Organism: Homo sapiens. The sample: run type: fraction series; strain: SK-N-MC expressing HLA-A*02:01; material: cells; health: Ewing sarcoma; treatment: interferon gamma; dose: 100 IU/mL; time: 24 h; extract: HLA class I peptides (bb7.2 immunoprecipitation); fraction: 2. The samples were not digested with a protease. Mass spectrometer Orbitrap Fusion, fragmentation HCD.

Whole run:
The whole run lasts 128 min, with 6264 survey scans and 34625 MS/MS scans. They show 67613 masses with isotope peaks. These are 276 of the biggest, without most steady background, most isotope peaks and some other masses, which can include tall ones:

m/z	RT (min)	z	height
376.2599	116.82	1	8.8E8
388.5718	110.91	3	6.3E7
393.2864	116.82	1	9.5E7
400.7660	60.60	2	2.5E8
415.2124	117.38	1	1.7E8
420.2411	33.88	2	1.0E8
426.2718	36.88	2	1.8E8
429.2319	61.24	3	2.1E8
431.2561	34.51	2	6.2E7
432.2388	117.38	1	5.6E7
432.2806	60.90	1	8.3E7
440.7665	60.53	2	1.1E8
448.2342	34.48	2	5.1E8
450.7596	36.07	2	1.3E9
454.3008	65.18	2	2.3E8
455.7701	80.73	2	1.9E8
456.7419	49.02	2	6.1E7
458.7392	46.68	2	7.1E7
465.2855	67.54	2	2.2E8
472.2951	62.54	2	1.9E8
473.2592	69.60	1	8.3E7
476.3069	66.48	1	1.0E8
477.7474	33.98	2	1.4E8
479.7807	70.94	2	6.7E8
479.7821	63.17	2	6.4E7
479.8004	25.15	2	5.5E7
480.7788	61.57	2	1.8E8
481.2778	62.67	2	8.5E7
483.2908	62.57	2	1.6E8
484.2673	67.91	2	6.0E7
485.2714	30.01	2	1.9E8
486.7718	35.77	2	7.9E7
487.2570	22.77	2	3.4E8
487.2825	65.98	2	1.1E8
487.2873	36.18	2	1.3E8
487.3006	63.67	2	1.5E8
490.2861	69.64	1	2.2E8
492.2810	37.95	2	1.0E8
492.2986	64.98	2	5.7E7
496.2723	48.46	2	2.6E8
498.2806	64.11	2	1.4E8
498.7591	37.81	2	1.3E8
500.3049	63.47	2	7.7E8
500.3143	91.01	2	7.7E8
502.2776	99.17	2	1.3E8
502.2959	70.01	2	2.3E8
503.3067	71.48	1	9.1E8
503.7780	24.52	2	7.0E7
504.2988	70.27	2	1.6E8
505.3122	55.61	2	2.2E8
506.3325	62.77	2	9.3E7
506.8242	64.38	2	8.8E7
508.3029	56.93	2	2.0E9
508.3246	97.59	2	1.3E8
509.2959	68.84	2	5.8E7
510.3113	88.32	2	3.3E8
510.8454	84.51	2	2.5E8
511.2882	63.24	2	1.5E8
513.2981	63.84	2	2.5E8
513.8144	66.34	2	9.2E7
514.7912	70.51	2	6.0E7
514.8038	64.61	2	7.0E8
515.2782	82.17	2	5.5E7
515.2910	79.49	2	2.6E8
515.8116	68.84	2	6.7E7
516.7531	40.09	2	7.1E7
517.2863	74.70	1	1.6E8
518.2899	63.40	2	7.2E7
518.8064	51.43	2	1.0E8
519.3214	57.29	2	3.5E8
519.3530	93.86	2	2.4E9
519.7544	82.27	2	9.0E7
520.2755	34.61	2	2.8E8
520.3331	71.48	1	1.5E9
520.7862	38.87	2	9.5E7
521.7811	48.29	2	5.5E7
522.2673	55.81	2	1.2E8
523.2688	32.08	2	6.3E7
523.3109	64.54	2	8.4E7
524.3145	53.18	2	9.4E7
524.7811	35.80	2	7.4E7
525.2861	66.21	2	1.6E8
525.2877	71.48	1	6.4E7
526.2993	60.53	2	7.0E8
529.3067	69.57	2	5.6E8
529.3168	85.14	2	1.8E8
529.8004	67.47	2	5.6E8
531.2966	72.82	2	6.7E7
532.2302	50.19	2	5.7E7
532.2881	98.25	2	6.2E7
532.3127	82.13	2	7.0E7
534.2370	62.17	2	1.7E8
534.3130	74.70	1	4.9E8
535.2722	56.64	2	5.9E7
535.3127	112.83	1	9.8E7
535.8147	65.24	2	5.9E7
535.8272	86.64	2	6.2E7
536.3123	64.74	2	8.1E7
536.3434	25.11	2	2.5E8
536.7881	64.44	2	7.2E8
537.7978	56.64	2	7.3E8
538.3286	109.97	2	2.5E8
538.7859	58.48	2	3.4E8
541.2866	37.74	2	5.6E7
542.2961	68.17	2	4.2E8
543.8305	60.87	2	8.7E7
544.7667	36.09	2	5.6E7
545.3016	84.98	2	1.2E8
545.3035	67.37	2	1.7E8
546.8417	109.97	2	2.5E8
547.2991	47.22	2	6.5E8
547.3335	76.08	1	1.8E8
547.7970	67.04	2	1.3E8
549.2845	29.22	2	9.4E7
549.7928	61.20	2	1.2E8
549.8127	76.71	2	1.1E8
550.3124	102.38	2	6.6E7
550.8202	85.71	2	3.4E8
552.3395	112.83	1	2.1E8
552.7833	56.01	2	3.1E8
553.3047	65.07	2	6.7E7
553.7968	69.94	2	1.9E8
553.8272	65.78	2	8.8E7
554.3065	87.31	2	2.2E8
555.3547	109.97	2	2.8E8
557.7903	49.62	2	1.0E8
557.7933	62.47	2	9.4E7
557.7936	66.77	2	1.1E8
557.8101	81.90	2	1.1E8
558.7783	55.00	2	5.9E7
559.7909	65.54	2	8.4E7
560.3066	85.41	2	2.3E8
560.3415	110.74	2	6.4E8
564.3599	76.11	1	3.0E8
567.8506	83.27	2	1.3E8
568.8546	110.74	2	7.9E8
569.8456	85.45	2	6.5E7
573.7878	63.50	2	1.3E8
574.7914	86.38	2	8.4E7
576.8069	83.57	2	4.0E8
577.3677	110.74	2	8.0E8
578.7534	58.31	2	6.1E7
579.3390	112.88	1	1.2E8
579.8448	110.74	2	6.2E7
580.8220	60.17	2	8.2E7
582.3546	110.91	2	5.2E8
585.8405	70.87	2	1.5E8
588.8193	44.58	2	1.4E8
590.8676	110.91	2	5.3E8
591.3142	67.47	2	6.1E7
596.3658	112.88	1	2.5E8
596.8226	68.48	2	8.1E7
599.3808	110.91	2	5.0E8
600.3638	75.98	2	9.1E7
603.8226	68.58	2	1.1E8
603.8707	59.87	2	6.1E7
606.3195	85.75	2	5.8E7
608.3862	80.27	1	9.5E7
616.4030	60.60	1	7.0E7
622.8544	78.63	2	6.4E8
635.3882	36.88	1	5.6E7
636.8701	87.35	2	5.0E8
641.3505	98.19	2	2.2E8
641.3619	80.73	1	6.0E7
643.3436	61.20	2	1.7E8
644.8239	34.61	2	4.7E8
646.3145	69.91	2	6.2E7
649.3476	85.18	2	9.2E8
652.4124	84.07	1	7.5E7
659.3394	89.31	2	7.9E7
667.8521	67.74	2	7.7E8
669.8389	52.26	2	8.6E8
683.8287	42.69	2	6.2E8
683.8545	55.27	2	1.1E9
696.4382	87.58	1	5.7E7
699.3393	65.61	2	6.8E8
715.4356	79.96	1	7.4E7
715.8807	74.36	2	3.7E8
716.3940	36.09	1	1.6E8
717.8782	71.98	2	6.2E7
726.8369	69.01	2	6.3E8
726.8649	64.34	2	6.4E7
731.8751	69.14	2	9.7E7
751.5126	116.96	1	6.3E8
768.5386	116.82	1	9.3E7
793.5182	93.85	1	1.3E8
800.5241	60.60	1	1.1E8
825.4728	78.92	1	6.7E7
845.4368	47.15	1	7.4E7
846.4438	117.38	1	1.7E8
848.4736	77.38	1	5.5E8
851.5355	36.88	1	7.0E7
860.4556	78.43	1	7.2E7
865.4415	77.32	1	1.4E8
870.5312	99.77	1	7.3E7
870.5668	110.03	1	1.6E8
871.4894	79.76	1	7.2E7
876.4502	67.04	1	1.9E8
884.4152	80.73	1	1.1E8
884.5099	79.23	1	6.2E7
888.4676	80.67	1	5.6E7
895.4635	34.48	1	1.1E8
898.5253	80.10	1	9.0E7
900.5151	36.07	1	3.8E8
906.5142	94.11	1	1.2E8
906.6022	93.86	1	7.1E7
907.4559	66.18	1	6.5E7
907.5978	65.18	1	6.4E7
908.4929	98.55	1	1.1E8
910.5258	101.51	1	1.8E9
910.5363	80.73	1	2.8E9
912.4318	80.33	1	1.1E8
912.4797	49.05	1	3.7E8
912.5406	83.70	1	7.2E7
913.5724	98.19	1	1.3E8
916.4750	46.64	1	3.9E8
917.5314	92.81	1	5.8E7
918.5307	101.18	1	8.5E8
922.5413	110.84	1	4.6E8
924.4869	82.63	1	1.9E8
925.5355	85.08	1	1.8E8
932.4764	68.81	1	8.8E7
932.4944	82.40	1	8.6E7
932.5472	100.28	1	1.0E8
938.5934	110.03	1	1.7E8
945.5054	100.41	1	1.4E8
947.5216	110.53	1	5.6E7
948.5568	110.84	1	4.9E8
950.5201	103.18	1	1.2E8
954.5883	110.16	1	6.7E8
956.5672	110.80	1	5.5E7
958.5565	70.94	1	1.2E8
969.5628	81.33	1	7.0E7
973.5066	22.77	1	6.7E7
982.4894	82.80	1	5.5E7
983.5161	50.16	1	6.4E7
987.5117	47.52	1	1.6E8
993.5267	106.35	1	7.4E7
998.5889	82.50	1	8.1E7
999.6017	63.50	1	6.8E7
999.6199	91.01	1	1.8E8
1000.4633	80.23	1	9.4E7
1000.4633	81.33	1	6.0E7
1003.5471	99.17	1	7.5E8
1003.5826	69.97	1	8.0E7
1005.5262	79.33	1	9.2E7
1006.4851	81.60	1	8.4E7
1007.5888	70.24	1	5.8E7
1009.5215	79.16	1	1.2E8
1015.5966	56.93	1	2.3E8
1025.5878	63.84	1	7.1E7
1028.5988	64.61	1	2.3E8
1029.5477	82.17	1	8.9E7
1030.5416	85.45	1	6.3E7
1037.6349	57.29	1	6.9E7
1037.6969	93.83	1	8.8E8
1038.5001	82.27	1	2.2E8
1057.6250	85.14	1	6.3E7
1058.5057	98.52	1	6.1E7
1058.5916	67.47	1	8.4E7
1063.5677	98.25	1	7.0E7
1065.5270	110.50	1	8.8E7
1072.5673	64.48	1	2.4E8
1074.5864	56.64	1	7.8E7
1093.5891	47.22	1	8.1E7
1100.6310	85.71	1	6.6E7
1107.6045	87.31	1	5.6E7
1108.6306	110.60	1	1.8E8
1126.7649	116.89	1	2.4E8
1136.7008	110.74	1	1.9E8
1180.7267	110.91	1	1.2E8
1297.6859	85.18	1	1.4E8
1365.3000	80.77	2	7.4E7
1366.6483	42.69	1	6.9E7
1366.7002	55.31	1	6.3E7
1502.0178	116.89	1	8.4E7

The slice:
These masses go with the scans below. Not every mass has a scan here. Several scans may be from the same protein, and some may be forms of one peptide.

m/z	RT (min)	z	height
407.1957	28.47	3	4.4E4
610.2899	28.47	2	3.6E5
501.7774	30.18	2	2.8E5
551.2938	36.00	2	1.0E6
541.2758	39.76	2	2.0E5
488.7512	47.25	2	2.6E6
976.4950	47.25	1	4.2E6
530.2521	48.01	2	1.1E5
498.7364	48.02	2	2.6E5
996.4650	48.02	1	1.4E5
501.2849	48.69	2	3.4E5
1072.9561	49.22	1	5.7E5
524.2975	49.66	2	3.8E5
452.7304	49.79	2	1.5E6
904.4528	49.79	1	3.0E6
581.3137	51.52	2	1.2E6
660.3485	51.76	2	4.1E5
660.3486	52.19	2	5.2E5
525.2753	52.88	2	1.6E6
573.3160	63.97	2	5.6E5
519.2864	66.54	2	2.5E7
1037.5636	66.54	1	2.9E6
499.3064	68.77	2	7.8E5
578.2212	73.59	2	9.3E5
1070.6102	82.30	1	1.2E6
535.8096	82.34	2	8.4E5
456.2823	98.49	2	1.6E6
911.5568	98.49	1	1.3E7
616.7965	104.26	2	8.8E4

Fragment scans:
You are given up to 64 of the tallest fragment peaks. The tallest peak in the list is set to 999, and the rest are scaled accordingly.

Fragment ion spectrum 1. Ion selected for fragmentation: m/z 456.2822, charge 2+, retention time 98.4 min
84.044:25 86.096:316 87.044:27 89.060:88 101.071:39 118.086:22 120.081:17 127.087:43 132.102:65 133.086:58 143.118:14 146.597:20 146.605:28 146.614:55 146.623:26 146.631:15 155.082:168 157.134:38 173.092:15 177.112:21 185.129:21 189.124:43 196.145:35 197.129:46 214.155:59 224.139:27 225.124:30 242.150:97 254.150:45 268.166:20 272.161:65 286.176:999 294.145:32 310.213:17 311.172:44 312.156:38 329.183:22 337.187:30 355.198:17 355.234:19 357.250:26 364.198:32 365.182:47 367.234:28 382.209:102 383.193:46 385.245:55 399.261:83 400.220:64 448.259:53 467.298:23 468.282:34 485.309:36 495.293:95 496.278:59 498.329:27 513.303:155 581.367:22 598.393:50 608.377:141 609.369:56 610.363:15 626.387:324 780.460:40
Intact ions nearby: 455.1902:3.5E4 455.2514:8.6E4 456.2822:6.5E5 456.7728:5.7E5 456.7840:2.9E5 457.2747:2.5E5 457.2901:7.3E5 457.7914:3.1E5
Candidate peptides:
1) QLSAILPGL [0.99]
Protein: PRAME family member 13 (PRAMEF13, Q5VWM6) (or a close relative)
Marked peaks:
84.044 → immonium Q-NH3
86.096 → immonium L/I
101.071 → a_1
127.087 → int(PG-CO)
132.102 → y_1
155.082 → int(PG)
157.134 → int(AI-CO)
185.129 → int(AI)
189.124 → y_2
214.155 → a_2
224.139 → b_2-H2O
225.124 → b_2-NH3
242.150 → b_2
254.150 → int(LSA-H2O)
268.166 → y_3-H2O
272.161 → int(LSA)
286.176 → y_3
311.172 → b_3-H2O
312.156 → b_3-NH3
329.183 → b_3
382.209 → b_4-H2O
383.193 → b_4-NH3
385.245 → int(LSAI)
399.261 → y_4
400.220 → b_4
485.309 → a_5
495.293 → b_5-H2O
496.278 → b_5-NH3
513.303 → b_5
598.393 → a_6
608.377 → b_6-H2O
626.387 → b_6
780.460 → b_8

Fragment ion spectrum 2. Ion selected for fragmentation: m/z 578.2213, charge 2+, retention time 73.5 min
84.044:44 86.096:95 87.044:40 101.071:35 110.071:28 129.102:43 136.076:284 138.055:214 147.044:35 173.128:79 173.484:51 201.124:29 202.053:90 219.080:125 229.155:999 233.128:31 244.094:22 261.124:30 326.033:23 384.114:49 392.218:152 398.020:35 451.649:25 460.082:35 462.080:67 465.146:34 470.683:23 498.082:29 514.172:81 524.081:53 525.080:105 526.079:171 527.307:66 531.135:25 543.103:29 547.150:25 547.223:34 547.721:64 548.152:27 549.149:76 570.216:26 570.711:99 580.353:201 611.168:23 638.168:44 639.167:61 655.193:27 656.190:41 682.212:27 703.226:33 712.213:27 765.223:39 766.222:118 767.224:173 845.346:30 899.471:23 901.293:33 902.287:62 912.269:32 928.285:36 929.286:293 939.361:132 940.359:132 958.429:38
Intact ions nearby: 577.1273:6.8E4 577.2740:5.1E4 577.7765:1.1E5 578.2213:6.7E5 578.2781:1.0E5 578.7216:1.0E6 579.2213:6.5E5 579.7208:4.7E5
Candidate peptides: no peptide assigned

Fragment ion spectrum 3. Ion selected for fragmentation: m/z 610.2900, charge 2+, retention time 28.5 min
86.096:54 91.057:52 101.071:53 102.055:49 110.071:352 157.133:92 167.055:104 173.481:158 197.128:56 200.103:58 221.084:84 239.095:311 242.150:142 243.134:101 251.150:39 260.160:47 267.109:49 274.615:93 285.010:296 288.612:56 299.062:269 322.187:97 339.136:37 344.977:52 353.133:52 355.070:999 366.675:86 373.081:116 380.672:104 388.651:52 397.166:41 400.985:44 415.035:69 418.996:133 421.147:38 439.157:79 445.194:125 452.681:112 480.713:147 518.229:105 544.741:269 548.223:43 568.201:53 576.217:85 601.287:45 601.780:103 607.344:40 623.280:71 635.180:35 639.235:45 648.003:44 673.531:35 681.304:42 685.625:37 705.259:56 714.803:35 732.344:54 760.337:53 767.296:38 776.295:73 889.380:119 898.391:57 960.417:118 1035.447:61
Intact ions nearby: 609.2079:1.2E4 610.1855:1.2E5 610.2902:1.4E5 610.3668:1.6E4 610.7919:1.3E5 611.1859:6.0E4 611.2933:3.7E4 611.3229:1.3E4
Candidate peptides:
1) ALHEDGHEAQL [0.99]
Protein: POU domain, class 3, transcription factor 1 (POU3F1, Q03052)
Marked peaks:
86.096 → immonium L/I
101.071 → immonium Q
102.055 → immonium E
110.071 → immonium H
157.133 → a_2
242.150 → y_2-H2O
243.134 → y_2-NH3
260.160 → y_2
322.187 → b_3
380.672 → b_7²⁺
439.157 → int(HEDG)
445.194 → b_8²⁺
480.713 → b_9²⁺
518.229 → y_9²⁺
544.741 → b_10²⁺
601.287 → p-H2O²⁺
601.780 → p-NH3²⁺
623.280 → b_6
732.344 → a_7
760.337 → b_7
889.380 → b_8
898.391 → y_8
960.417 → b_9
1035.447 → y_9

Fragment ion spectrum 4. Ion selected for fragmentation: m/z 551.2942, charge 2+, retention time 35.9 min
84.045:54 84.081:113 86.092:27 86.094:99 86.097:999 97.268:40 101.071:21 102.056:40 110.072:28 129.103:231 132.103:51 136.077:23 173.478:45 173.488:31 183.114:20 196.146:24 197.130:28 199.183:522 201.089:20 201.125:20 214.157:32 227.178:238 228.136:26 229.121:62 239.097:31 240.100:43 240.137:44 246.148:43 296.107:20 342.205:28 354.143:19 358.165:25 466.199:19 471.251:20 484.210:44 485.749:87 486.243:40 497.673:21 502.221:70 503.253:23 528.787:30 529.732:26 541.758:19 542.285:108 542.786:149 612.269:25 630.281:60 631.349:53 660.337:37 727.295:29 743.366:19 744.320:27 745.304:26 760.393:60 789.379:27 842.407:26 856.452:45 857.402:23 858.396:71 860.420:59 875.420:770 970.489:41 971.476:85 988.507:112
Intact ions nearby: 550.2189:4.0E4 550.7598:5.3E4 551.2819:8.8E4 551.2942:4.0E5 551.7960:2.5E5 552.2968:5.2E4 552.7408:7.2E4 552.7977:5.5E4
Candidate peptides:
1) IIDEKEQNL [0.99]
Protein: Golgin subfamily A member 1 (GOLGA1, Q92805)
Marked peaks:
84.045 → immonium E-H2O
84.081 → immonium K-NH3
86.097 → immonium L/I
101.071 → immonium Q
102.056 → immonium E
132.103 → y_1
199.183 → a_2
227.178 → b_2
228.136 → y_2-H2O
229.121 → y_2-NH3
246.148 → y_2
342.205 → b_3
358.165 → int(IDE)
471.251 → b_4
485.749 → b_8²⁺
486.243 → y_8-NH3²⁺
502.221 → int(DEKE)
503.253 → y_4
542.786 → p-NH3²⁺
631.349 → y_5
743.366 → y_6-NH3
760.393 → y_6
856.452 → b_7
857.402 → y_7-H2O
858.396 → y_7-NH3
875.420 → y_7
970.489 → b_8
971.476 → y_8-NH3
988.507 → y_8

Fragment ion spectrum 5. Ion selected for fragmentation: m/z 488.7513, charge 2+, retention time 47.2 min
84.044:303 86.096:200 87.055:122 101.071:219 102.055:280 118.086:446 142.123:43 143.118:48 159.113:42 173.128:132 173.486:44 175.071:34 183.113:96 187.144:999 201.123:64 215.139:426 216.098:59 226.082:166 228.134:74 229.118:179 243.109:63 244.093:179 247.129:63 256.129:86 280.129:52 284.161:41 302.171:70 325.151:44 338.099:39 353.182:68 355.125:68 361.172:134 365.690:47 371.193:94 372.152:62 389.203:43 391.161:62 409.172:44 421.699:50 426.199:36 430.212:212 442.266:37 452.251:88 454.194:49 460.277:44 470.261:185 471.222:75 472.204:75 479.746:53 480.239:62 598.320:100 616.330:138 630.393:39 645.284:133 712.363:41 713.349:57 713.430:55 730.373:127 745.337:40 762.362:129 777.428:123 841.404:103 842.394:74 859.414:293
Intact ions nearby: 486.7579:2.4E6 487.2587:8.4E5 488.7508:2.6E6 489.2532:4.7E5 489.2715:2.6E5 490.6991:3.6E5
Candidate peptides:
1) TLSSVQNEV [0.99]
Protein: Nucleoprotein TPR (TPR, P12270)
Marked peaks:
84.044 → immonium E-H2O
86.096 → immonium L/I
87.055 → immonium N
101.071 → immonium Q
102.055 → immonium E
118.086 → y_1
173.128 → int(LS-CO)
175.071 → int(SS)
183.113 → int(LS-H2O)
187.144 → a_2
201.123 → int(LS)
215.139 → b_2
216.098 → int(NE-CO)
226.082 → int(NE-H2O)
228.134 → int(VQ)
229.118 → y_2-H2O
243.109 → int(QN)
244.093 → int(NE)
247.129 → y_2
284.161 → b_3-H2O
302.171 → b_3
361.172 → y_3
371.193 → b_4-H2O
372.152 → int(QNE)
389.203 → b_4
470.261 → b_5-H2O
471.222 → y_4-H2O
472.204 → y_4-NH3
479.746 → p-H2O²⁺
480.239 → p-NH3²⁺
598.320 → b_6-H2O
616.330 → b_6
712.363 → b_7-H2O
713.349 → b_7-NH3
730.373 → b_7
745.337 → y_7-NH3
762.362 → y_7
841.404 → b_8-H2O
842.394 → b_8-NH3
859.414 → b_8

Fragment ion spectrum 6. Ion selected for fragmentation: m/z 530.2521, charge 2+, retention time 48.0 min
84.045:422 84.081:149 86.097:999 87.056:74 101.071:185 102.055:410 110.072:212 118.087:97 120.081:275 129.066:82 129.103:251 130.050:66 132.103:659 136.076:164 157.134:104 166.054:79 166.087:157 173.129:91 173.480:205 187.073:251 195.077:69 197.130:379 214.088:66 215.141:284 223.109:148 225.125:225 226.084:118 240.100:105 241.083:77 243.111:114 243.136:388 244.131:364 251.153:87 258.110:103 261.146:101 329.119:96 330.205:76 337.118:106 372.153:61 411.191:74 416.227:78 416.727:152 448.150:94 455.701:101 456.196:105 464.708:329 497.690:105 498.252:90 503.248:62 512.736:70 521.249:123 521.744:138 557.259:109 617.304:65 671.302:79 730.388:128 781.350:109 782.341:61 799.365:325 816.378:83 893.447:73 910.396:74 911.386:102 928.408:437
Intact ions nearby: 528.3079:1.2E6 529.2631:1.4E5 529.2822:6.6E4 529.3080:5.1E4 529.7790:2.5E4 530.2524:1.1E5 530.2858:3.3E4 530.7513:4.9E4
Candidate peptides:
1) ELGEQNQEL [0.85]
2) something else [0.15]
Protein: Nucleolar protein 9 (NOP9, Q86U38)
Marked peaks:
84.045 → immonium E-H2O
86.097 → immonium L/I
87.056 → immonium N
101.071 → immonium Q
102.055 → a_1
132.103 → y_1
187.073 → int(GE)
215.141 → a_2
225.125 → b_2-H2O
240.100 → int(EQ-H2O)
243.111 → int(QN)
243.136 → b_2
258.110 → int(EQ)
261.146 → y_2
372.153 → int(EQN)
411.191 → b_4-H2O
503.248 → y_4
521.249 → p-H2O²⁺
521.744 → p-NH3²⁺
557.259 → b_5
671.302 → b_6
781.350 → b_7-H2O
782.341 → b_7-NH3
799.365 → b_7
910.396 → b_8-H2O
911.386 → b_8-NH3
928.408 → b_8

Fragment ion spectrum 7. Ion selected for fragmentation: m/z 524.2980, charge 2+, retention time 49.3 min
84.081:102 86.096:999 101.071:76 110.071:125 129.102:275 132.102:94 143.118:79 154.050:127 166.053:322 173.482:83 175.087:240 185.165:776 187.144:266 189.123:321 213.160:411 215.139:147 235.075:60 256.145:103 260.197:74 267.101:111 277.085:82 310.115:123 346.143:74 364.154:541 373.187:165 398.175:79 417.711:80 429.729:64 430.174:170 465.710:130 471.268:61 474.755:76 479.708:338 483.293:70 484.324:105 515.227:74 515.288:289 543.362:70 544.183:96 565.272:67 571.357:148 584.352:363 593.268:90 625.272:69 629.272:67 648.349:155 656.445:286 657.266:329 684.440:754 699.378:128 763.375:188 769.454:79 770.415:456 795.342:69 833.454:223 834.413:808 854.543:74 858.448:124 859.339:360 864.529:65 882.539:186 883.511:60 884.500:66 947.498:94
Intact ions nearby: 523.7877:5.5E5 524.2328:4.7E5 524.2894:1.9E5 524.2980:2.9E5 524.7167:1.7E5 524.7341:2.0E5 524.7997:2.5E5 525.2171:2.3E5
Candidate peptides:
1) TLIRSIPTM(ox) [0.99]
Protein: Mediator of RNA polymerase II transcription subunit 24 (MED24, O75448)
Marked peaks:
86.096 → immonium L/I
166.053 → y_1
187.144 → a_2
215.139 → b_2
267.101 → y_2
346.143 → y_3-H2O
364.154 → y_3
484.324 → b_4
515.288 → p-H2O²⁺
543.362 → a_5
571.357 → b_5
656.445 → a_6
684.440 → b_6
769.454 → y_7-CH4SO
833.454 → y_7
854.543 → a_8
864.529 → b_8-H2O
882.539 → b_8
Further peaks fit a co-eluting peptide: VLADM(ox)RGVGL (2+, m/z 523.79): y_1 132.102, y_2 189.123, b_2 213.160, y_6 648.349, y_7 763.375, y_8 834.413, b_8 858.448, y_9 947.498

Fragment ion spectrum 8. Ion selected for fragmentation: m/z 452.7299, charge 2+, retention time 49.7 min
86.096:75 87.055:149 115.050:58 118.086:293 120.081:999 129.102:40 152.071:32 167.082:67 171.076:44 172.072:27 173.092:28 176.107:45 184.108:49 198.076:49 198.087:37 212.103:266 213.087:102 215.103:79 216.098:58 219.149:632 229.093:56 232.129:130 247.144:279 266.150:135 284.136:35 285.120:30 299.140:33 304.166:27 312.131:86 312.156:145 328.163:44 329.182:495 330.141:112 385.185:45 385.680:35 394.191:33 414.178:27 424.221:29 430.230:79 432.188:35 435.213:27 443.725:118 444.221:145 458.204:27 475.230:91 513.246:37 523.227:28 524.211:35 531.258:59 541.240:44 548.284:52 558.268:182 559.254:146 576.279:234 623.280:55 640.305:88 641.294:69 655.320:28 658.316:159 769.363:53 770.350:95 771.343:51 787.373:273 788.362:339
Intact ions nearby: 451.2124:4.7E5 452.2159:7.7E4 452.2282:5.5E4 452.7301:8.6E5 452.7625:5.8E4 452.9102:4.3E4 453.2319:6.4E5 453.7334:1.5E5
Candidate peptides:
1) FVGGNTPNV [0.99]
Protein: Apolipoprotein L2 (APOL2, Q9BQE5)
Marked peaks:
87.055 → immonium N
115.050 → int(GG)
118.086 → y_1
120.081 → immonium F
172.072 → int(GN)
184.108 → int(PN-CO)
198.087 → int(NT-H2O)
212.103 → int(PN)
215.103 → y_2-NH3
216.098 → int(NT)
219.149 → a_2
229.093 → int(GGN)
232.129 → y_2
247.144 → b_2
304.166 → b_3
312.156 → y_3-NH3
328.163 → int(VGGN)
329.182 → y_3
330.141 → int(GGNT)
430.230 → y_4
443.725 → p-H2O²⁺
444.221 → p-NH3²⁺
458.204 → b_5-NH3
475.230 → b_5
548.284 → a_6
558.268 → b_6-H2O
559.254 → b_6-NH3
576.279 → b_6
640.305 → y_7-H2O
641.294 → y_7-NH3
655.320 → b_7-H2O
658.316 → y_7
769.363 → b_8-H2O
770.350 → b_8-NH3
787.373 → b_8

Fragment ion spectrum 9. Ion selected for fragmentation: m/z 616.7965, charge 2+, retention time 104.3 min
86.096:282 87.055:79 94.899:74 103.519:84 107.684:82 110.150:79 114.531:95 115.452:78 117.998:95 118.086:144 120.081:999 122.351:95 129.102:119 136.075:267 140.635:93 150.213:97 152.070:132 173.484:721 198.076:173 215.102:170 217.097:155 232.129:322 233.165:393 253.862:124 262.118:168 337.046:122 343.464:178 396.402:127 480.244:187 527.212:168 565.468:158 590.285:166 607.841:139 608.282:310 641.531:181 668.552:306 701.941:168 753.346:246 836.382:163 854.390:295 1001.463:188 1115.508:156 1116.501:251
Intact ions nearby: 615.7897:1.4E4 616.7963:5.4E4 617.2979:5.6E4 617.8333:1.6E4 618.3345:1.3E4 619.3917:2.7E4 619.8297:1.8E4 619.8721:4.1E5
Candidate peptides:
1) FLVDDYTFNV [0.99]
Protein: Negative elongation factor B (NELFB, Q8WX92)
Marked peaks:
86.096 → immonium L/I
87.055 → immonium N
118.086 → y_1
120.081 → immonium F
136.075 → immonium Y
215.102 → y_2-NH3
232.129 → y_2
233.165 → a_2
262.118 → int(FN)
480.244 → y_4
527.212 → int(DYTF)
590.285 → b_5
608.282 → p-NH3²⁺
753.346 → b_6
836.382 → b_7-H2O
854.390 → b_7
1001.463 → b_8
1115.508 → b_9

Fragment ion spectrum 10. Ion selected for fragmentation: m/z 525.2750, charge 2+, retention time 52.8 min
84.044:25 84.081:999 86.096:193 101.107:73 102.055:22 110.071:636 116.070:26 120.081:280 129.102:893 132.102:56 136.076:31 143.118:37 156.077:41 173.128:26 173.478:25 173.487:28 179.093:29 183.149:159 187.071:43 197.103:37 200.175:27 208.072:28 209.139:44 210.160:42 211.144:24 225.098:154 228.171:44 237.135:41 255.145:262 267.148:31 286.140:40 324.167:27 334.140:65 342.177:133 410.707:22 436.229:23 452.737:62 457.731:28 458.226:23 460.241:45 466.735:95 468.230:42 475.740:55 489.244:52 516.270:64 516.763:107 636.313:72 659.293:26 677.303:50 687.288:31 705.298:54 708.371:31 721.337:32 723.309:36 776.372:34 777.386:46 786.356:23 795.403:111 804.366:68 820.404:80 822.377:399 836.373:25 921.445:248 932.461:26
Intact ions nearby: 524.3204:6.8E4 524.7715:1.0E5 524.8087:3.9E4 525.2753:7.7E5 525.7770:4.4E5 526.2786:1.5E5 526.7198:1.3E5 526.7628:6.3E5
Candidate peptides:
1) KVGEFFSHV [0.99]
Protein: Phosphatidylinositol-3-phosphatase SAC1 (SACM1L, Q9NTJ5)
Marked peaks:
84.044 → immonium E-H2O
84.081 → immonium K-NH3
101.107 → a_1
102.055 → immonium E
110.071 → immonium H
120.081 → immonium F
187.071 → int(GE)
197.103 → int(SH-CO)
200.175 → a_2
210.160 → b_2-H2O
211.144 → b_2-NH3
225.098 → int(SH)
228.171 → b_2
237.135 → y_2-H2O
255.145 → y_2
286.140 → int(VGE)
324.167 → y_3-H2O
334.140 → int(GEF)
342.177 → y_3
457.731 → b_8-H2O²⁺
458.226 → b_8-NH3²⁺
466.735 → b_8²⁺
489.244 → y_4
516.270 → p-H2O²⁺
516.763 → p-NH3²⁺
636.313 → y_5
708.371 → b_6
777.386 → b_7-H2O
795.403 → b_7
804.366 → y_7-H2O
822.377 → y_7
921.445 → y_8
932.461 → b_8

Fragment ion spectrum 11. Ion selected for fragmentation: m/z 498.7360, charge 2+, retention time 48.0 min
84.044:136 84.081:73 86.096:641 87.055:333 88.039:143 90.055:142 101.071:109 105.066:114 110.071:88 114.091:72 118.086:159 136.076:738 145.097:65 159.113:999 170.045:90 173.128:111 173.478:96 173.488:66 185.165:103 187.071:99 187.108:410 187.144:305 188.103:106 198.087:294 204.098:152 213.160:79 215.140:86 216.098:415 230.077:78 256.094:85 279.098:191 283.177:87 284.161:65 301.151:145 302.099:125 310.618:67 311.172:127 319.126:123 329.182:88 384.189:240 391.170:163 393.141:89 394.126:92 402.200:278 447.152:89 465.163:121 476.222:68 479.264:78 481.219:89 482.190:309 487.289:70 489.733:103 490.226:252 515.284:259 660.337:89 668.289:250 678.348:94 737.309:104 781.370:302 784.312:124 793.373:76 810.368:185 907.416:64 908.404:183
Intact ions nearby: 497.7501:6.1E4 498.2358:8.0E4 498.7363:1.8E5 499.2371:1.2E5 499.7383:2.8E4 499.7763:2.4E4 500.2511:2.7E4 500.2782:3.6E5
Candidate peptides:
1) SVNTIYDNA [0.99]
Protein: Leucine-rich repeat-containing protein 59 (LRRC59, Q96AG4)
Marked peaks:
86.096 → immonium L/I
87.055 → immonium N
88.039 → immonium D
90.055 → y_1
136.076 → immonium Y
159.113 → a_2
187.071 → y_2-NH3
187.108 → b_2
187.144 → int(TI-CO)
188.103 → int(NT-CO)
198.087 → int(NT-H2O)
204.098 → y_2
215.140 → int(TI)
216.098 → int(NT)
230.077 → int(DN)
279.098 → int(YD)
301.151 → b_3
302.099 → y_3-NH3
311.172 → int(NTI-H2O)
319.126 → y_3
329.182 → int(NTI)
384.189 → b_4-H2O
393.141 → int(YDN)
402.200 → b_4
465.163 → y_4-NH3
482.190 → y_4
487.289 → a_5
489.733 → p-H2O²⁺
490.226 → p-NH3²⁺
515.284 → b_5
660.337 → b_6-H2O
678.348 → b_6
793.373 → b_7
810.368 → y_7
907.416 → b_8

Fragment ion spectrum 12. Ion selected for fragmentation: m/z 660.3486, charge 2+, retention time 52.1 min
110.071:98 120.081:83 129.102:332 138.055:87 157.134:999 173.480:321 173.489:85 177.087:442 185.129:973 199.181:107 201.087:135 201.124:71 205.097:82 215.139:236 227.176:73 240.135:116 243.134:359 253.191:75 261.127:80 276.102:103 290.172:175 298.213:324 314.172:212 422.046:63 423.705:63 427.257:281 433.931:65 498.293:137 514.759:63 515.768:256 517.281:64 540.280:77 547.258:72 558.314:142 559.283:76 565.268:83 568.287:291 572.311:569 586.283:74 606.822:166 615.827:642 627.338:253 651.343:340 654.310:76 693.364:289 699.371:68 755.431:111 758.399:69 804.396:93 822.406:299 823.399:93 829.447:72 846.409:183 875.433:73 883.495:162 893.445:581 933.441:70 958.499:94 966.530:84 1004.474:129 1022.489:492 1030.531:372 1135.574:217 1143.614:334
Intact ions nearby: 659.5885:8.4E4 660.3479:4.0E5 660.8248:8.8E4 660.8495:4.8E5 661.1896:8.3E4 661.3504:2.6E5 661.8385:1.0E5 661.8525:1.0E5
Candidate peptides:
1) ALLEAEKQM(ox)LSA [0.99]
Protein: Protein mono-ADP-ribosyltransferase PARP14 (PARP14, Q460N5)
Marked peaks:
157.134 → a_2
177.087 → y_2
185.129 → b_2
199.181 → int(LL-CO)
201.087 → int(EA)
201.124 → int(LS)
215.139 → int(LE-CO)
227.176 → int(LL)
243.134 → int(LE)
261.127 → int(M(ox)L)
276.102 → int(QM(ox))
290.172 → y_3
298.213 → b_3
314.172 → int(LEA)
427.257 → b_4
498.293 → b_5
515.768 → b_9²⁺
517.281 → int(KQM(ox)L)
547.258 → y_5-H2O
559.283 → y_10-H2O²⁺
565.268 → y_5
568.287 → y_10²⁺
572.311 → b_10²⁺
606.822 → b_11-H2O²⁺
615.827 → b_11²⁺
627.338 → b_6
651.343 → p-H2O²⁺
693.364 → y_6
755.431 → b_7
804.396 → y_7-H2O
822.406 → y_7
829.447 → y_8-CH4SO
875.433 → y_8-H2O
883.495 → b_8
893.445 → y_8
966.530 → b_9-CH4SO
1004.474 → y_9-H2O
1022.489 → y_9
1030.531 → b_9
1135.574 → y_10
1143.614 → b_10

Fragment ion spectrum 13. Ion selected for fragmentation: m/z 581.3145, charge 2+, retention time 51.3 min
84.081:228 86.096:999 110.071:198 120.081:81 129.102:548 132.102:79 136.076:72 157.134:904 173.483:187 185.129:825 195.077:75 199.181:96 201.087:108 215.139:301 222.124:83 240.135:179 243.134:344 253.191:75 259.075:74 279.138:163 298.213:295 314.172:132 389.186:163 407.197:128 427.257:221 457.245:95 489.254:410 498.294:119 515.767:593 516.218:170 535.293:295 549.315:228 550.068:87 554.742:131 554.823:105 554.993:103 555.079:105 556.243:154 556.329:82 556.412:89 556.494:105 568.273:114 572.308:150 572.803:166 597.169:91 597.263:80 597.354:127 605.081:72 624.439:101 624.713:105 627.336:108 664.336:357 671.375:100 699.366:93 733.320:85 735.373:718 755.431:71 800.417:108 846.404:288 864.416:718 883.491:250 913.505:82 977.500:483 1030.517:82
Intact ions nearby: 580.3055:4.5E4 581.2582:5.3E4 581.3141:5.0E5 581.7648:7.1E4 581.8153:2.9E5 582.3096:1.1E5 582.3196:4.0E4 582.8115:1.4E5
Compared with scan 12, the neutral mass is about 158.07 Da lighter. The peaks in common include scan 12's b_3, b_4, b_5, b_6, b_7, b_8, b_9 and b_9²⁺. Shifted by that mass: scan 12's y_3 to 132.102 (y_1 here), y_5 to 407.197 (y_3 here), y_6 to 535.293 (y_4 here), y_7 to 664.336 (y_5 here), y_8 to 735.373 (y_6 here).
Candidate peptides:
1) ALLEAEKQM(ox)L [0.99]
Protein: Protein mono-ADP-ribosyltransferase PARP14 (PARP14, Q460N5)
Marked peaks:
84.081 → immonium K-NH3
86.096 → immonium L/I
132.102 → y_1
157.134 → a_2
185.129 → b_2
201.087 → int(EA)
215.139 → y_2-CH4SO
243.134 → int(LE)
279.138 → y_2
298.213 → b_3
314.172 → int(LEA)
389.186 → y_3-H2O
407.197 → y_3
427.257 → b_4
457.245 → int(AEKQ)
489.254 → y_8²⁺
498.294 → b_5
515.767 → b_9²⁺
535.293 → y_4
549.315 → p-CH4SO²⁺
572.308 → p-H2O²⁺
572.803 → p-NH3²⁺
627.336 → b_6
664.336 → y_5
671.375 → y_6-CH4SO
735.373 → y_6
755.431 → b_7
800.417 → y_7-CH4SO
846.404 → y_7-H2O
864.416 → y_7
883.491 → b_8
913.505 → y_8-CH4SO
977.500 → y_8
1030.517 → b_9

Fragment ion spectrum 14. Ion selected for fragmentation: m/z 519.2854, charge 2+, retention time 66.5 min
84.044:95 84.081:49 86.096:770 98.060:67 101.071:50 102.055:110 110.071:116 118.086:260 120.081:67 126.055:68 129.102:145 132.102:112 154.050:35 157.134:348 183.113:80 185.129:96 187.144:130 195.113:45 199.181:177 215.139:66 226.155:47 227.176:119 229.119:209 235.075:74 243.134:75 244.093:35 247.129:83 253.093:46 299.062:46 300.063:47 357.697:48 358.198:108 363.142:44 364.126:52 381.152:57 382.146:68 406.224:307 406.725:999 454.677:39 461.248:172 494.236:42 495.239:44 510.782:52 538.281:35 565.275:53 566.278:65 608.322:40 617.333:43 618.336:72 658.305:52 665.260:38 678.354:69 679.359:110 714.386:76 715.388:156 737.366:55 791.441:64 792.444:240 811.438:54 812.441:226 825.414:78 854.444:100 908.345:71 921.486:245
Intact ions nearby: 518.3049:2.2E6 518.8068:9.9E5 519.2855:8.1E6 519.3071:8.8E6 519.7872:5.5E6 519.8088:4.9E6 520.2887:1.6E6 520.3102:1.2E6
Candidate peptides:
1) AIQDHLLEV [0.98]
Protein: Nucleoprotein TPR (TPR, P12270)
Marked peaks:
84.044 → immonium E-H2O
86.096 → immonium L/I
101.071 → immonium Q
102.055 → immonium E
110.071 → immonium H
118.086 → y_1
157.134 → a_2
185.129 → b_2
229.119 → y_2-H2O
247.129 → y_2
381.152 → int(QDH)
494.236 → int(IQDH)
565.275 → b_5
678.354 → b_6
791.441 → b_7
Further peaks fit a co-eluting peptide: SM(ox)FPGENEL (2+, m/z 520.22): y_1 132.102, b_2 235.075, b_3 382.146, y_6 658.305, b_6 665.260, b_8 908.345

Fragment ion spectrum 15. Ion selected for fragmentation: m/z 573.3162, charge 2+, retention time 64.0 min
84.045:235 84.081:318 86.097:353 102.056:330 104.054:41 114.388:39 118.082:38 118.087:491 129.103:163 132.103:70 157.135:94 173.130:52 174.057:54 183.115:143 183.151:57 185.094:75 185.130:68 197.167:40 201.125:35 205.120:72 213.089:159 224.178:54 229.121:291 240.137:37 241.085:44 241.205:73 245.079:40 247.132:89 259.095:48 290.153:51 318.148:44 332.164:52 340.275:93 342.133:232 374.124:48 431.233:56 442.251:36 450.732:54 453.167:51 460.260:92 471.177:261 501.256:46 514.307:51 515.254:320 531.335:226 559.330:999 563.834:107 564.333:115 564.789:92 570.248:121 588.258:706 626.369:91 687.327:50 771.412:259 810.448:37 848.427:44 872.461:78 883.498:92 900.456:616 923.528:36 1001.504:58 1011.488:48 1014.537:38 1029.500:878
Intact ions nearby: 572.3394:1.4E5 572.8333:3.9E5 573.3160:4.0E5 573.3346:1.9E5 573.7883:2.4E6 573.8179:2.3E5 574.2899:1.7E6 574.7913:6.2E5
Compared with scan 13, this peptide measures about 16.00 Da lighter. The peaks in common include that scan's b_2, b_8 and y_1. Moved by the same mass: scan 13's b_9 to 1014.537, y_7 to 848.427.
Candidate peptides:
1) ALLEAEKQML [0.90]
Protein: Protein mono-ADP-ribosyltransferase PARP14 (PARP14, Q460N5)
Marked peaks:
84.045 → immonium E-H2O
84.081 → immonium K-NH3
86.097 → immonium L/I
102.056 → immonium E
104.054 → immonium M
132.103 → y_1
157.135 → a_2
185.130 → b_2
442.251 → b_8²⁺
848.427 → y_7
883.498 → b_8
1014.537 → b_9

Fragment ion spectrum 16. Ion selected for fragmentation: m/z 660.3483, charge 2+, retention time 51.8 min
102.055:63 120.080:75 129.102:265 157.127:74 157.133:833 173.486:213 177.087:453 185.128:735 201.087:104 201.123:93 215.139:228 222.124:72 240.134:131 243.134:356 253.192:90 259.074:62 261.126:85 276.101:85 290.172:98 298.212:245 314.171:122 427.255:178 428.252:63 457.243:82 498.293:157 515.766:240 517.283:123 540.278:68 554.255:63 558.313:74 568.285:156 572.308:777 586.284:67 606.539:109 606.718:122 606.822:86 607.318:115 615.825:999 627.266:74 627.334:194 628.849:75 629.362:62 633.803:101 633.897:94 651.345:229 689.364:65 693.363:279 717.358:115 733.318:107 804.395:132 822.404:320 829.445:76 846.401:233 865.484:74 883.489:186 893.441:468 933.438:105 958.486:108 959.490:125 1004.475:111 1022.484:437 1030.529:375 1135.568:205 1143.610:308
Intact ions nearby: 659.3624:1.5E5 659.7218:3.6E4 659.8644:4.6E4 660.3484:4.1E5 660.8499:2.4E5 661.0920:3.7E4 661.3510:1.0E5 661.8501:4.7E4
The same precursor as scan 12 and at about the same time. Shared peaks include that scan's y_2, y_3, y_6, y_7, y_8, y_9, y_10 and y_10²⁺.
Candidate peptides:
1) ALLEAEKQM(ox)LSA [0.99]
Protein: Protein mono-ADP-ribosyltransferase PARP14 (PARP14, Q460N5)
Marked peaks:
102.055 → immonium E
157.133 → a_2
177.087 → y_2
185.128 → b_2
201.087 → int(EA)
201.123 → int(LS)
215.139 → int(LE-CO)
243.134 → int(LE)
261.126 → int(M(ox)L)
276.101 → int(QM(ox))
290.172 → y_3
298.212 → b_3
314.171 → int(LEA)
427.255 → b_4
457.243 → int(AEKQ)
498.293 → b_5
515.766 → b_9²⁺
517.283 → int(KQM(ox)L)
568.285 → y_10²⁺
572.308 → b_10²⁺
606.822 → b_11-H2O²⁺
607.318 → b_11-H2O²⁺ M+1
615.825 → b_11²⁺
627.334 → b_6
629.362 → y_6-CH4SO
651.345 → p-H2O²⁺
693.363 → y_6
804.395 → y_7-H2O
822.404 → y_7
829.445 → y_8-CH4SO
865.484 → b_8-H2O
883.489 → b_8
893.441 → y_8
958.486 → y_9-CH4SO
959.490 → y_9-CH4SO M+1
1004.475 → y_9-H2O
1022.484 → y_9
1030.529 → b_9
1135.568 → y_10
1143.610 → b_10

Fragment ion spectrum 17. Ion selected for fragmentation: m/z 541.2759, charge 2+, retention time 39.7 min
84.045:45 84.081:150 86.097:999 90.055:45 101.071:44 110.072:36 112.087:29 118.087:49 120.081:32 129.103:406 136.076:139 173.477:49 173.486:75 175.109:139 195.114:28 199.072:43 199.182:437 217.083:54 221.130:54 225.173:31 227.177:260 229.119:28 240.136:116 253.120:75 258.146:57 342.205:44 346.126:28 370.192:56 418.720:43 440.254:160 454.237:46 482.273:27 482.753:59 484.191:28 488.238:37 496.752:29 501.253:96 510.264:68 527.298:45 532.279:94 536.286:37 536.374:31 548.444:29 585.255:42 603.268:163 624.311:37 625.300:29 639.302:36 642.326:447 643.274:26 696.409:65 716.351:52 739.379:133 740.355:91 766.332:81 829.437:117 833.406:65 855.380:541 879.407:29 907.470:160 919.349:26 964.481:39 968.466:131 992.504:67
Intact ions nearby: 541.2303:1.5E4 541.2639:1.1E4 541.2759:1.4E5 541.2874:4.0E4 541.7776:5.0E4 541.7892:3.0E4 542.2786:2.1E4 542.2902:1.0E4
Candidate peptides:
1) ILDTEKEYA [0.99]
Protein: Rho guanine nucleotide exchange factor 6 (ARHGEF6, Q15052)
Marked peaks:
84.045 → immonium E-H2O
84.081 → immonium K-NH3
86.097 → immonium L/I
90.055 → y_1
136.076 → immonium Y
199.072 → int(DT-H2O)
199.182 → a_2
217.083 → int(DT)
227.177 → b_2
229.119 → int(LD)
240.136 → int(EK-H2O)
253.120 → y_2
258.146 → int(EK)
342.205 → b_3
346.126 → int(DTE)
488.238 → b_8-NH3²⁺
496.752 → b_8²⁺
510.264 → y_4
532.279 → p-H2O²⁺
639.302 → y_5
740.355 → y_6
829.437 → b_7
855.380 → y_7
968.466 → y_8
992.504 → b_8
Further peaks fit a co-eluting peptide: RLQEDPPAGV (2+, m/z 541.29): y_1 118.087, y_2 175.109, y_5 440.254, b_4 527.298, b_5 642.326, b_6 739.379, b_8 907.470

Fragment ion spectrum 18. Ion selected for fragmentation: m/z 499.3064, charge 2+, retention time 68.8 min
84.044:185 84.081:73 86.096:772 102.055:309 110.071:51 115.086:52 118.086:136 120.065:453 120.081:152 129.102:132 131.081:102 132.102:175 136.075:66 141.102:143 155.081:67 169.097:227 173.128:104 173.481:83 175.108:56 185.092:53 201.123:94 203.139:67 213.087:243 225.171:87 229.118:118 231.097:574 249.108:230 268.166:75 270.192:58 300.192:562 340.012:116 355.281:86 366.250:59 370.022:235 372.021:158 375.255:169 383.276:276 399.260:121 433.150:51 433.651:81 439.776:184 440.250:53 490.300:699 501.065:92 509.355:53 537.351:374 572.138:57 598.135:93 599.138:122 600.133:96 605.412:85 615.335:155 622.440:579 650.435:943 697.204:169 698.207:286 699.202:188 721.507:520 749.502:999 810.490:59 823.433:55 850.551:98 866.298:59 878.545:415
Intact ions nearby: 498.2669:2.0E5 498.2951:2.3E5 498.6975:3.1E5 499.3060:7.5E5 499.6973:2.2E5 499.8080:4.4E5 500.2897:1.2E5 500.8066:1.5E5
Candidate peptides:
1) RLLPGLVET [0.99]
Protein: Negative elongation factor B (NELFB, Q8WX92)
Marked peaks:
84.044 → immonium E-H2O
86.096 → immonium L/I
102.055 → y_1-H2O
120.065 → y_1
155.081 → int(PG)
201.123 → int(VE-CO)
229.118 → int(VE)
231.097 → y_2-H2O
249.108 → y_2
268.166 → int(LPG)
270.192 → b_2
355.281 → a_3
366.250 → b_3-NH3
375.255 → b_7²⁺
383.276 → b_3
439.776 → b_8²⁺
490.300 → p-H2O²⁺
509.355 → a_5
537.351 → b_5
615.335 → y_6
622.440 → a_6
650.435 → b_6
721.507 → a_7
749.502 → b_7
850.551 → a_8
878.545 → b_8

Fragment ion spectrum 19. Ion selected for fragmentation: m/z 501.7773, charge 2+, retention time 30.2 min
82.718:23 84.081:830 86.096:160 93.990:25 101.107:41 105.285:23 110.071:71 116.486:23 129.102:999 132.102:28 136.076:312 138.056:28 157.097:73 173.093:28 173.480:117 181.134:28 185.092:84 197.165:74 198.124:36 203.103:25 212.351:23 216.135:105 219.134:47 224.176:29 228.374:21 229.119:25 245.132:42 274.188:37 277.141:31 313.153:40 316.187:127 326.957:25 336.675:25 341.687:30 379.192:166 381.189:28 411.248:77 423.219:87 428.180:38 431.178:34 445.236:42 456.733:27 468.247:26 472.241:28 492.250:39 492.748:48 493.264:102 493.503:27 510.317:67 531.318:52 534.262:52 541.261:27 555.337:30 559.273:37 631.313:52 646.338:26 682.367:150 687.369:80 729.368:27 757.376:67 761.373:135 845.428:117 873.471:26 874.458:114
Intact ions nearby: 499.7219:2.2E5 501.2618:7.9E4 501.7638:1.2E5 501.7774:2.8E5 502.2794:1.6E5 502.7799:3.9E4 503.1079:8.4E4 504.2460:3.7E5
Candidate peptides:
1) KLDDSKPSL [0.99]
Protein: Runt-related transcription factor 2 (RUNX2, Q13950)
Marked peaks:
84.081 → immonium K-NH3
86.096 → immonium L/I
101.107 → a_1
132.102 → y_1
219.134 → y_2
224.176 → b_2-H2O
316.187 → y_3
381.189 → y_7²⁺
472.241 → b_4
493.264 → p-NH3²⁺
531.318 → y_5
541.261 → b_5-H2O
559.273 → b_5
646.338 → y_6
687.369 → b_6
761.373 → y_7
874.458 → y_8
Further peaks fit a co-eluting peptide: GVYGDVHRV (2+, m/z 501.26): b_2 157.097, y_2 274.188, y_3 411.248, y_4 510.317, y_6 682.367, y_7 845.428

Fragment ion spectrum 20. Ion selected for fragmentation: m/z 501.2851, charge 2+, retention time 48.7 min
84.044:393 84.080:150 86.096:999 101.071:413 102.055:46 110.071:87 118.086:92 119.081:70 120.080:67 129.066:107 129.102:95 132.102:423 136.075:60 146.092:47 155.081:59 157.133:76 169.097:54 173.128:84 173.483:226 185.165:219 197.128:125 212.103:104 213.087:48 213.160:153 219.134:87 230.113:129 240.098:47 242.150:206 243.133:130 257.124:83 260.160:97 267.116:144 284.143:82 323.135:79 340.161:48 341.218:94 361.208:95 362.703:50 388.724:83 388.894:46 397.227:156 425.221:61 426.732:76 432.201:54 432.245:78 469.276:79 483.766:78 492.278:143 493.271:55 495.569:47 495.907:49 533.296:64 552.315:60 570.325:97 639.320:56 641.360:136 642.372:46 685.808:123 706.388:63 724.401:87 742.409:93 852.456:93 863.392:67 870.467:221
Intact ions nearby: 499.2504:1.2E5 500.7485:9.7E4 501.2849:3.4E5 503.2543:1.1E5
Candidate peptides:
1) VLQQTATQI [0.99]
Protein: Mediator of RNA polymerase II transcription subunit 24 (MED24, O75448)
Marked peaks:
84.044 → immonium Q-NH3
86.096 → immonium L/I
101.071 → immonium Q
132.102 → y_1
185.165 → a_2
212.103 → int(QT-H2O)
213.160 → b_2
230.113 → int(QT)
242.150 → y_2-H2O
243.133 → y_2-NH3
257.124 → int(QQ)
260.160 → y_2
341.218 → b_3
361.208 → y_3
432.245 → y_4
469.276 → b_4
492.278 → p-H2O²⁺
533.296 → y_5
552.315 → b_5-H2O
570.325 → b_5
641.360 → b_6
724.401 → b_7-H2O
742.409 → b_7
852.456 → b_8-H2O
870.467 → b_8

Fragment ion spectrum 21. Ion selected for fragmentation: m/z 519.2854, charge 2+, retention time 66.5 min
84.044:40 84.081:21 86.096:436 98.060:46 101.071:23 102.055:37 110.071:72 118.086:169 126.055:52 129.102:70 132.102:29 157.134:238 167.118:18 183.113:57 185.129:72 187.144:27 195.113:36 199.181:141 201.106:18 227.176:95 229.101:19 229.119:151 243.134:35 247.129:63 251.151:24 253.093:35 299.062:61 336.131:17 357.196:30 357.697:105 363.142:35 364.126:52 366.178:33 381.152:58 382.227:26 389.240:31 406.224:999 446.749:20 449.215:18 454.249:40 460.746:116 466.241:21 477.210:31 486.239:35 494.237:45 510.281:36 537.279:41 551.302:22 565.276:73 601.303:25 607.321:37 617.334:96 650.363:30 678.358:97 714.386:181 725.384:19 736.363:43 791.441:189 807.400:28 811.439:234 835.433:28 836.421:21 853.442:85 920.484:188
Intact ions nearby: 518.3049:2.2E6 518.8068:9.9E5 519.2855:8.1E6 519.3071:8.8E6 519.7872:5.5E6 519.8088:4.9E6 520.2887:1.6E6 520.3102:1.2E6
The same precursor as scan 14 and at about the same time. The peaks in common include that scan's b_2, b_5, b_6, b_7, y_1 and y_2.
Candidate peptides:
1) AIQDHLLEV [0.99]
Protein: Nucleoprotein TPR (TPR, P12270)
Marked peaks:
84.044 → immonium E-H2O
86.096 → immonium L/I
101.071 → immonium Q
102.055 → immonium E
110.071 → immonium H
118.086 → y_1
157.134 → a_2
167.118 → b_2-H2O
185.129 → b_2
229.119 → y_2-H2O
247.129 → y_2
366.178 → int(DHL)
381.152 → int(QDH)
460.746 → b_8²⁺
494.237 → int(IQDH)
510.281 → p-H2O²⁺
537.279 → a_5
565.276 → b_5
650.363 → a_6
678.358 → b_6
725.384 → y_6
791.441 → b_7
835.433 → y_7-H2O
836.421 → y_7-NH3
853.442 → y_7
920.484 → b_8

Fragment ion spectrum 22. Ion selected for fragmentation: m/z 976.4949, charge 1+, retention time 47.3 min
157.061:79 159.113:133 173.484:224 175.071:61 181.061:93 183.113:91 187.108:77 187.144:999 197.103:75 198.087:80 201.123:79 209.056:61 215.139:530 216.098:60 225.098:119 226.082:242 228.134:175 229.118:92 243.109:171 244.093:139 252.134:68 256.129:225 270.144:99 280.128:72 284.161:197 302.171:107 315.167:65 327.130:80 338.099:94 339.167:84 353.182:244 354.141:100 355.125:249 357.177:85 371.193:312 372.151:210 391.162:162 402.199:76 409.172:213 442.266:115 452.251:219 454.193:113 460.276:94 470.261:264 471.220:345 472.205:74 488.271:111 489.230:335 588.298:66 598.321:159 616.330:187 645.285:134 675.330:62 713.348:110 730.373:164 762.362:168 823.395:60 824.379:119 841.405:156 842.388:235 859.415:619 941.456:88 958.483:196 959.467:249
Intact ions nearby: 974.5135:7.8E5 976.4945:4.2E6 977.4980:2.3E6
Same neutral mass as scan 5, in a different charge state and at about the same time. Shared peaks include that scan's b_2, b_3, b_6, b_7, b_8 and y_7.
Candidate peptides:
1) TLSSVQNEV [0.99]
Protein: Nucleoprotein TPR (TPR, P12270)
Marked peaks:
157.061 → int(SS-H2O)
159.113 → int(SV-CO)
175.071 → int(SS)
183.113 → int(LS-H2O)
187.108 → int(SV)
187.144 → a_2
201.123 → int(LS)
215.139 → b_2
216.098 → int(NE-CO)
226.082 → int(NE-H2O)
228.134 → int(VQ)
229.118 → y_2-H2O
243.109 → int(QN)
244.093 → int(NE)
302.171 → b_3
315.167 → int(SVQ)
354.141 → int(QNE-H2O)
371.193 → b_4-H2O
372.151 → int(QNE)
402.199 → int(SSVQ)
460.276 → a_5
470.261 → b_5-H2O
471.220 → y_4-H2O
472.205 → y_4-NH3
488.271 → b_5
489.230 → y_4
588.298 → y_5
598.321 → b_6-H2O
616.330 → b_6
675.330 → y_6
713.348 → b_7-NH3
730.373 → b_7
762.362 → y_7
841.405 → b_8-H2O
842.388 → b_8-NH3
859.415 → b_8
958.483 → p-H2O
959.467 → p-NH3

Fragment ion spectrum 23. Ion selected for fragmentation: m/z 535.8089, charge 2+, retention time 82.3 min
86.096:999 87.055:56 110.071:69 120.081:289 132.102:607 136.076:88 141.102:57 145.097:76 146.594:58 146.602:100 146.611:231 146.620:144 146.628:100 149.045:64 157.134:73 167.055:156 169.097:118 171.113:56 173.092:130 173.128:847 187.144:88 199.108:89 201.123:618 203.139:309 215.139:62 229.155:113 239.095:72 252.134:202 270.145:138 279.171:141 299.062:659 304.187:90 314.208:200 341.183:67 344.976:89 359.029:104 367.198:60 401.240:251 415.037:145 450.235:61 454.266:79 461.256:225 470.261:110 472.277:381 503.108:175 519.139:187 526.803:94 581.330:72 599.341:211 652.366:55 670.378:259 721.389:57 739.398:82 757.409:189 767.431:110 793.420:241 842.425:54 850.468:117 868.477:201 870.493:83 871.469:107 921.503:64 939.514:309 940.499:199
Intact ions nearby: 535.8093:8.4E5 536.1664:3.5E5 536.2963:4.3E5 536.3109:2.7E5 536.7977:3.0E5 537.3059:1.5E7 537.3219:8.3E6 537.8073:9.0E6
Candidate peptides:
1) SLLSPTPATAL [0.99]
Protein: Large ribosomal subunit protein bL27m (MRPL27, Q9P0M9)
Marked peaks:
86.096 → immonium L/I
132.102 → y_1
141.102 → int(PA-CO)
145.097 → int(AT-CO)
169.097 → int(PA)
171.113 → int(PT-CO)
173.092 → int(AT)
173.128 → a_2
199.108 → int(PT)
201.123 → b_2
203.139 → y_2
252.134 → int(TPA-H2O)
270.145 → int(TPA)
304.187 → y_3
314.208 → b_3
341.183 → int(PATA)
367.198 → int(PTPA)
401.240 → b_4
454.266 → y_5-H2O
472.277 → y_5
526.803 → p-H2O²⁺
581.330 → b_6-H2O
599.341 → b_6
652.366 → y_7-H2O
670.378 → y_7
739.398 → y_8-H2O
757.409 → y_8
767.431 → b_8
850.468 → b_9-H2O
868.477 → b_9
870.493 → y_9
921.503 → b_10-H2O
939.514 → b_10

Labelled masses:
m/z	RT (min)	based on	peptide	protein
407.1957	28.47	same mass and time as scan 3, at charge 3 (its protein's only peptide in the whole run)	ALHEDGHEAQL	POU3F1 (rests on one peptide)
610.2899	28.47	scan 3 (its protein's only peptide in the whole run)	ALHEDGHEAQL	POU3F1 (rests on one peptide)
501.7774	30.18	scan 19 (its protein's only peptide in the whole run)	KLDDSKPSL	RUNX2 (rests on one peptide)
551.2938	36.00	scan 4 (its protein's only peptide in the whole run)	IIDEKEQNL	GOLGA1 (rests on one peptide)
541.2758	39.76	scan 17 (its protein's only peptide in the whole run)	ILDTEKEYA	ARHGEF6 (rests on one peptide)
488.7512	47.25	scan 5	TLSSVQNEV	TPR
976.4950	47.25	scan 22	TLSSVQNEV	TPR
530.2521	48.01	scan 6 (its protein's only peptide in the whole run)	ELGEQNQEL	NOP9 (rests on one peptide)
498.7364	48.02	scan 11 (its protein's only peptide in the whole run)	SVNTIYDNA	LRRC59 (rests on one peptide)
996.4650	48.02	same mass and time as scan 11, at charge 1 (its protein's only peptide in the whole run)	SVNTIYDNA	LRRC59 (rests on one peptide)
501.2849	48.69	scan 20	VLQQTATQI	MED24
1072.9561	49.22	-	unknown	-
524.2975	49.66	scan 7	TLIRSIPTM(ox)	MED24
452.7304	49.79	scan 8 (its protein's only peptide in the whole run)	FVGGNTPNV	APOL2 (rests on one peptide)
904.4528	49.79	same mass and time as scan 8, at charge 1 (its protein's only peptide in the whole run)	FVGGNTPNV	APOL2 (rests on one peptide)
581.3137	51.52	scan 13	ALLEAEKQM(ox)L	PARP14
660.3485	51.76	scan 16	ALLEAEKQM(ox)LSA	PARP14
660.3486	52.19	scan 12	ALLEAEKQM(ox)LSA	PARP14
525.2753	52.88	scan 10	KVGEFFSHV	SACM1L
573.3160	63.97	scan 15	ALLEAEKQML	PARP14
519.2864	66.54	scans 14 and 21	AIQDHLLEV	TPR
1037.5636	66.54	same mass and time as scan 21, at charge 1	AIQDHLLEV	TPR
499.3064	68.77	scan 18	RLLPGLVET	NELFB
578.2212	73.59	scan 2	unknown	-
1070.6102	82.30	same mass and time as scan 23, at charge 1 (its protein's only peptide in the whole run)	SLLSPTPATAL	MRPL27 (rests on one peptide)
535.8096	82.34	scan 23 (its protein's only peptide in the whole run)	SLLSPTPATAL	MRPL27 (rests on one peptide)
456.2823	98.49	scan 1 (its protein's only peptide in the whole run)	QLSAILPGL	PRAMEF13 (or a close relative) (rests on one peptide)
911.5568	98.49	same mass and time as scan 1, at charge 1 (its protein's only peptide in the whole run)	QLSAILPGL	PRAMEF13 (or a close relative) (rests on one peptide)
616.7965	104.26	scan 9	FLVDDYTFNV	NELFB

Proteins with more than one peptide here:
- Scans 5, 14, 21 and 22: 2 peptides of Nucleoprotein TPR (TPR, P12270). These scans cover residues 323-331 and 1039-1047 of its 2363 residues.
- Scans 7 and 20: 2 peptides of Mediator of RNA polymerase II transcription subunit 24 (MED24, O75448). These scans cover residues 220-228 and 677-685 of its 989 residues.
- Scans 9 and 18: 2 peptides of Negative elongation factor B (NELFB, Q8WX92). These scans cover residues 380-389 and 443-451 of its 580 residues.
- Scans 12, 13, 15 and 16: 2 peptides of Protein mono-ADP-ribosyltransferase PARP14 (PARP14, Q460N5). These scans cover residues 584-595 of its 1801 residues.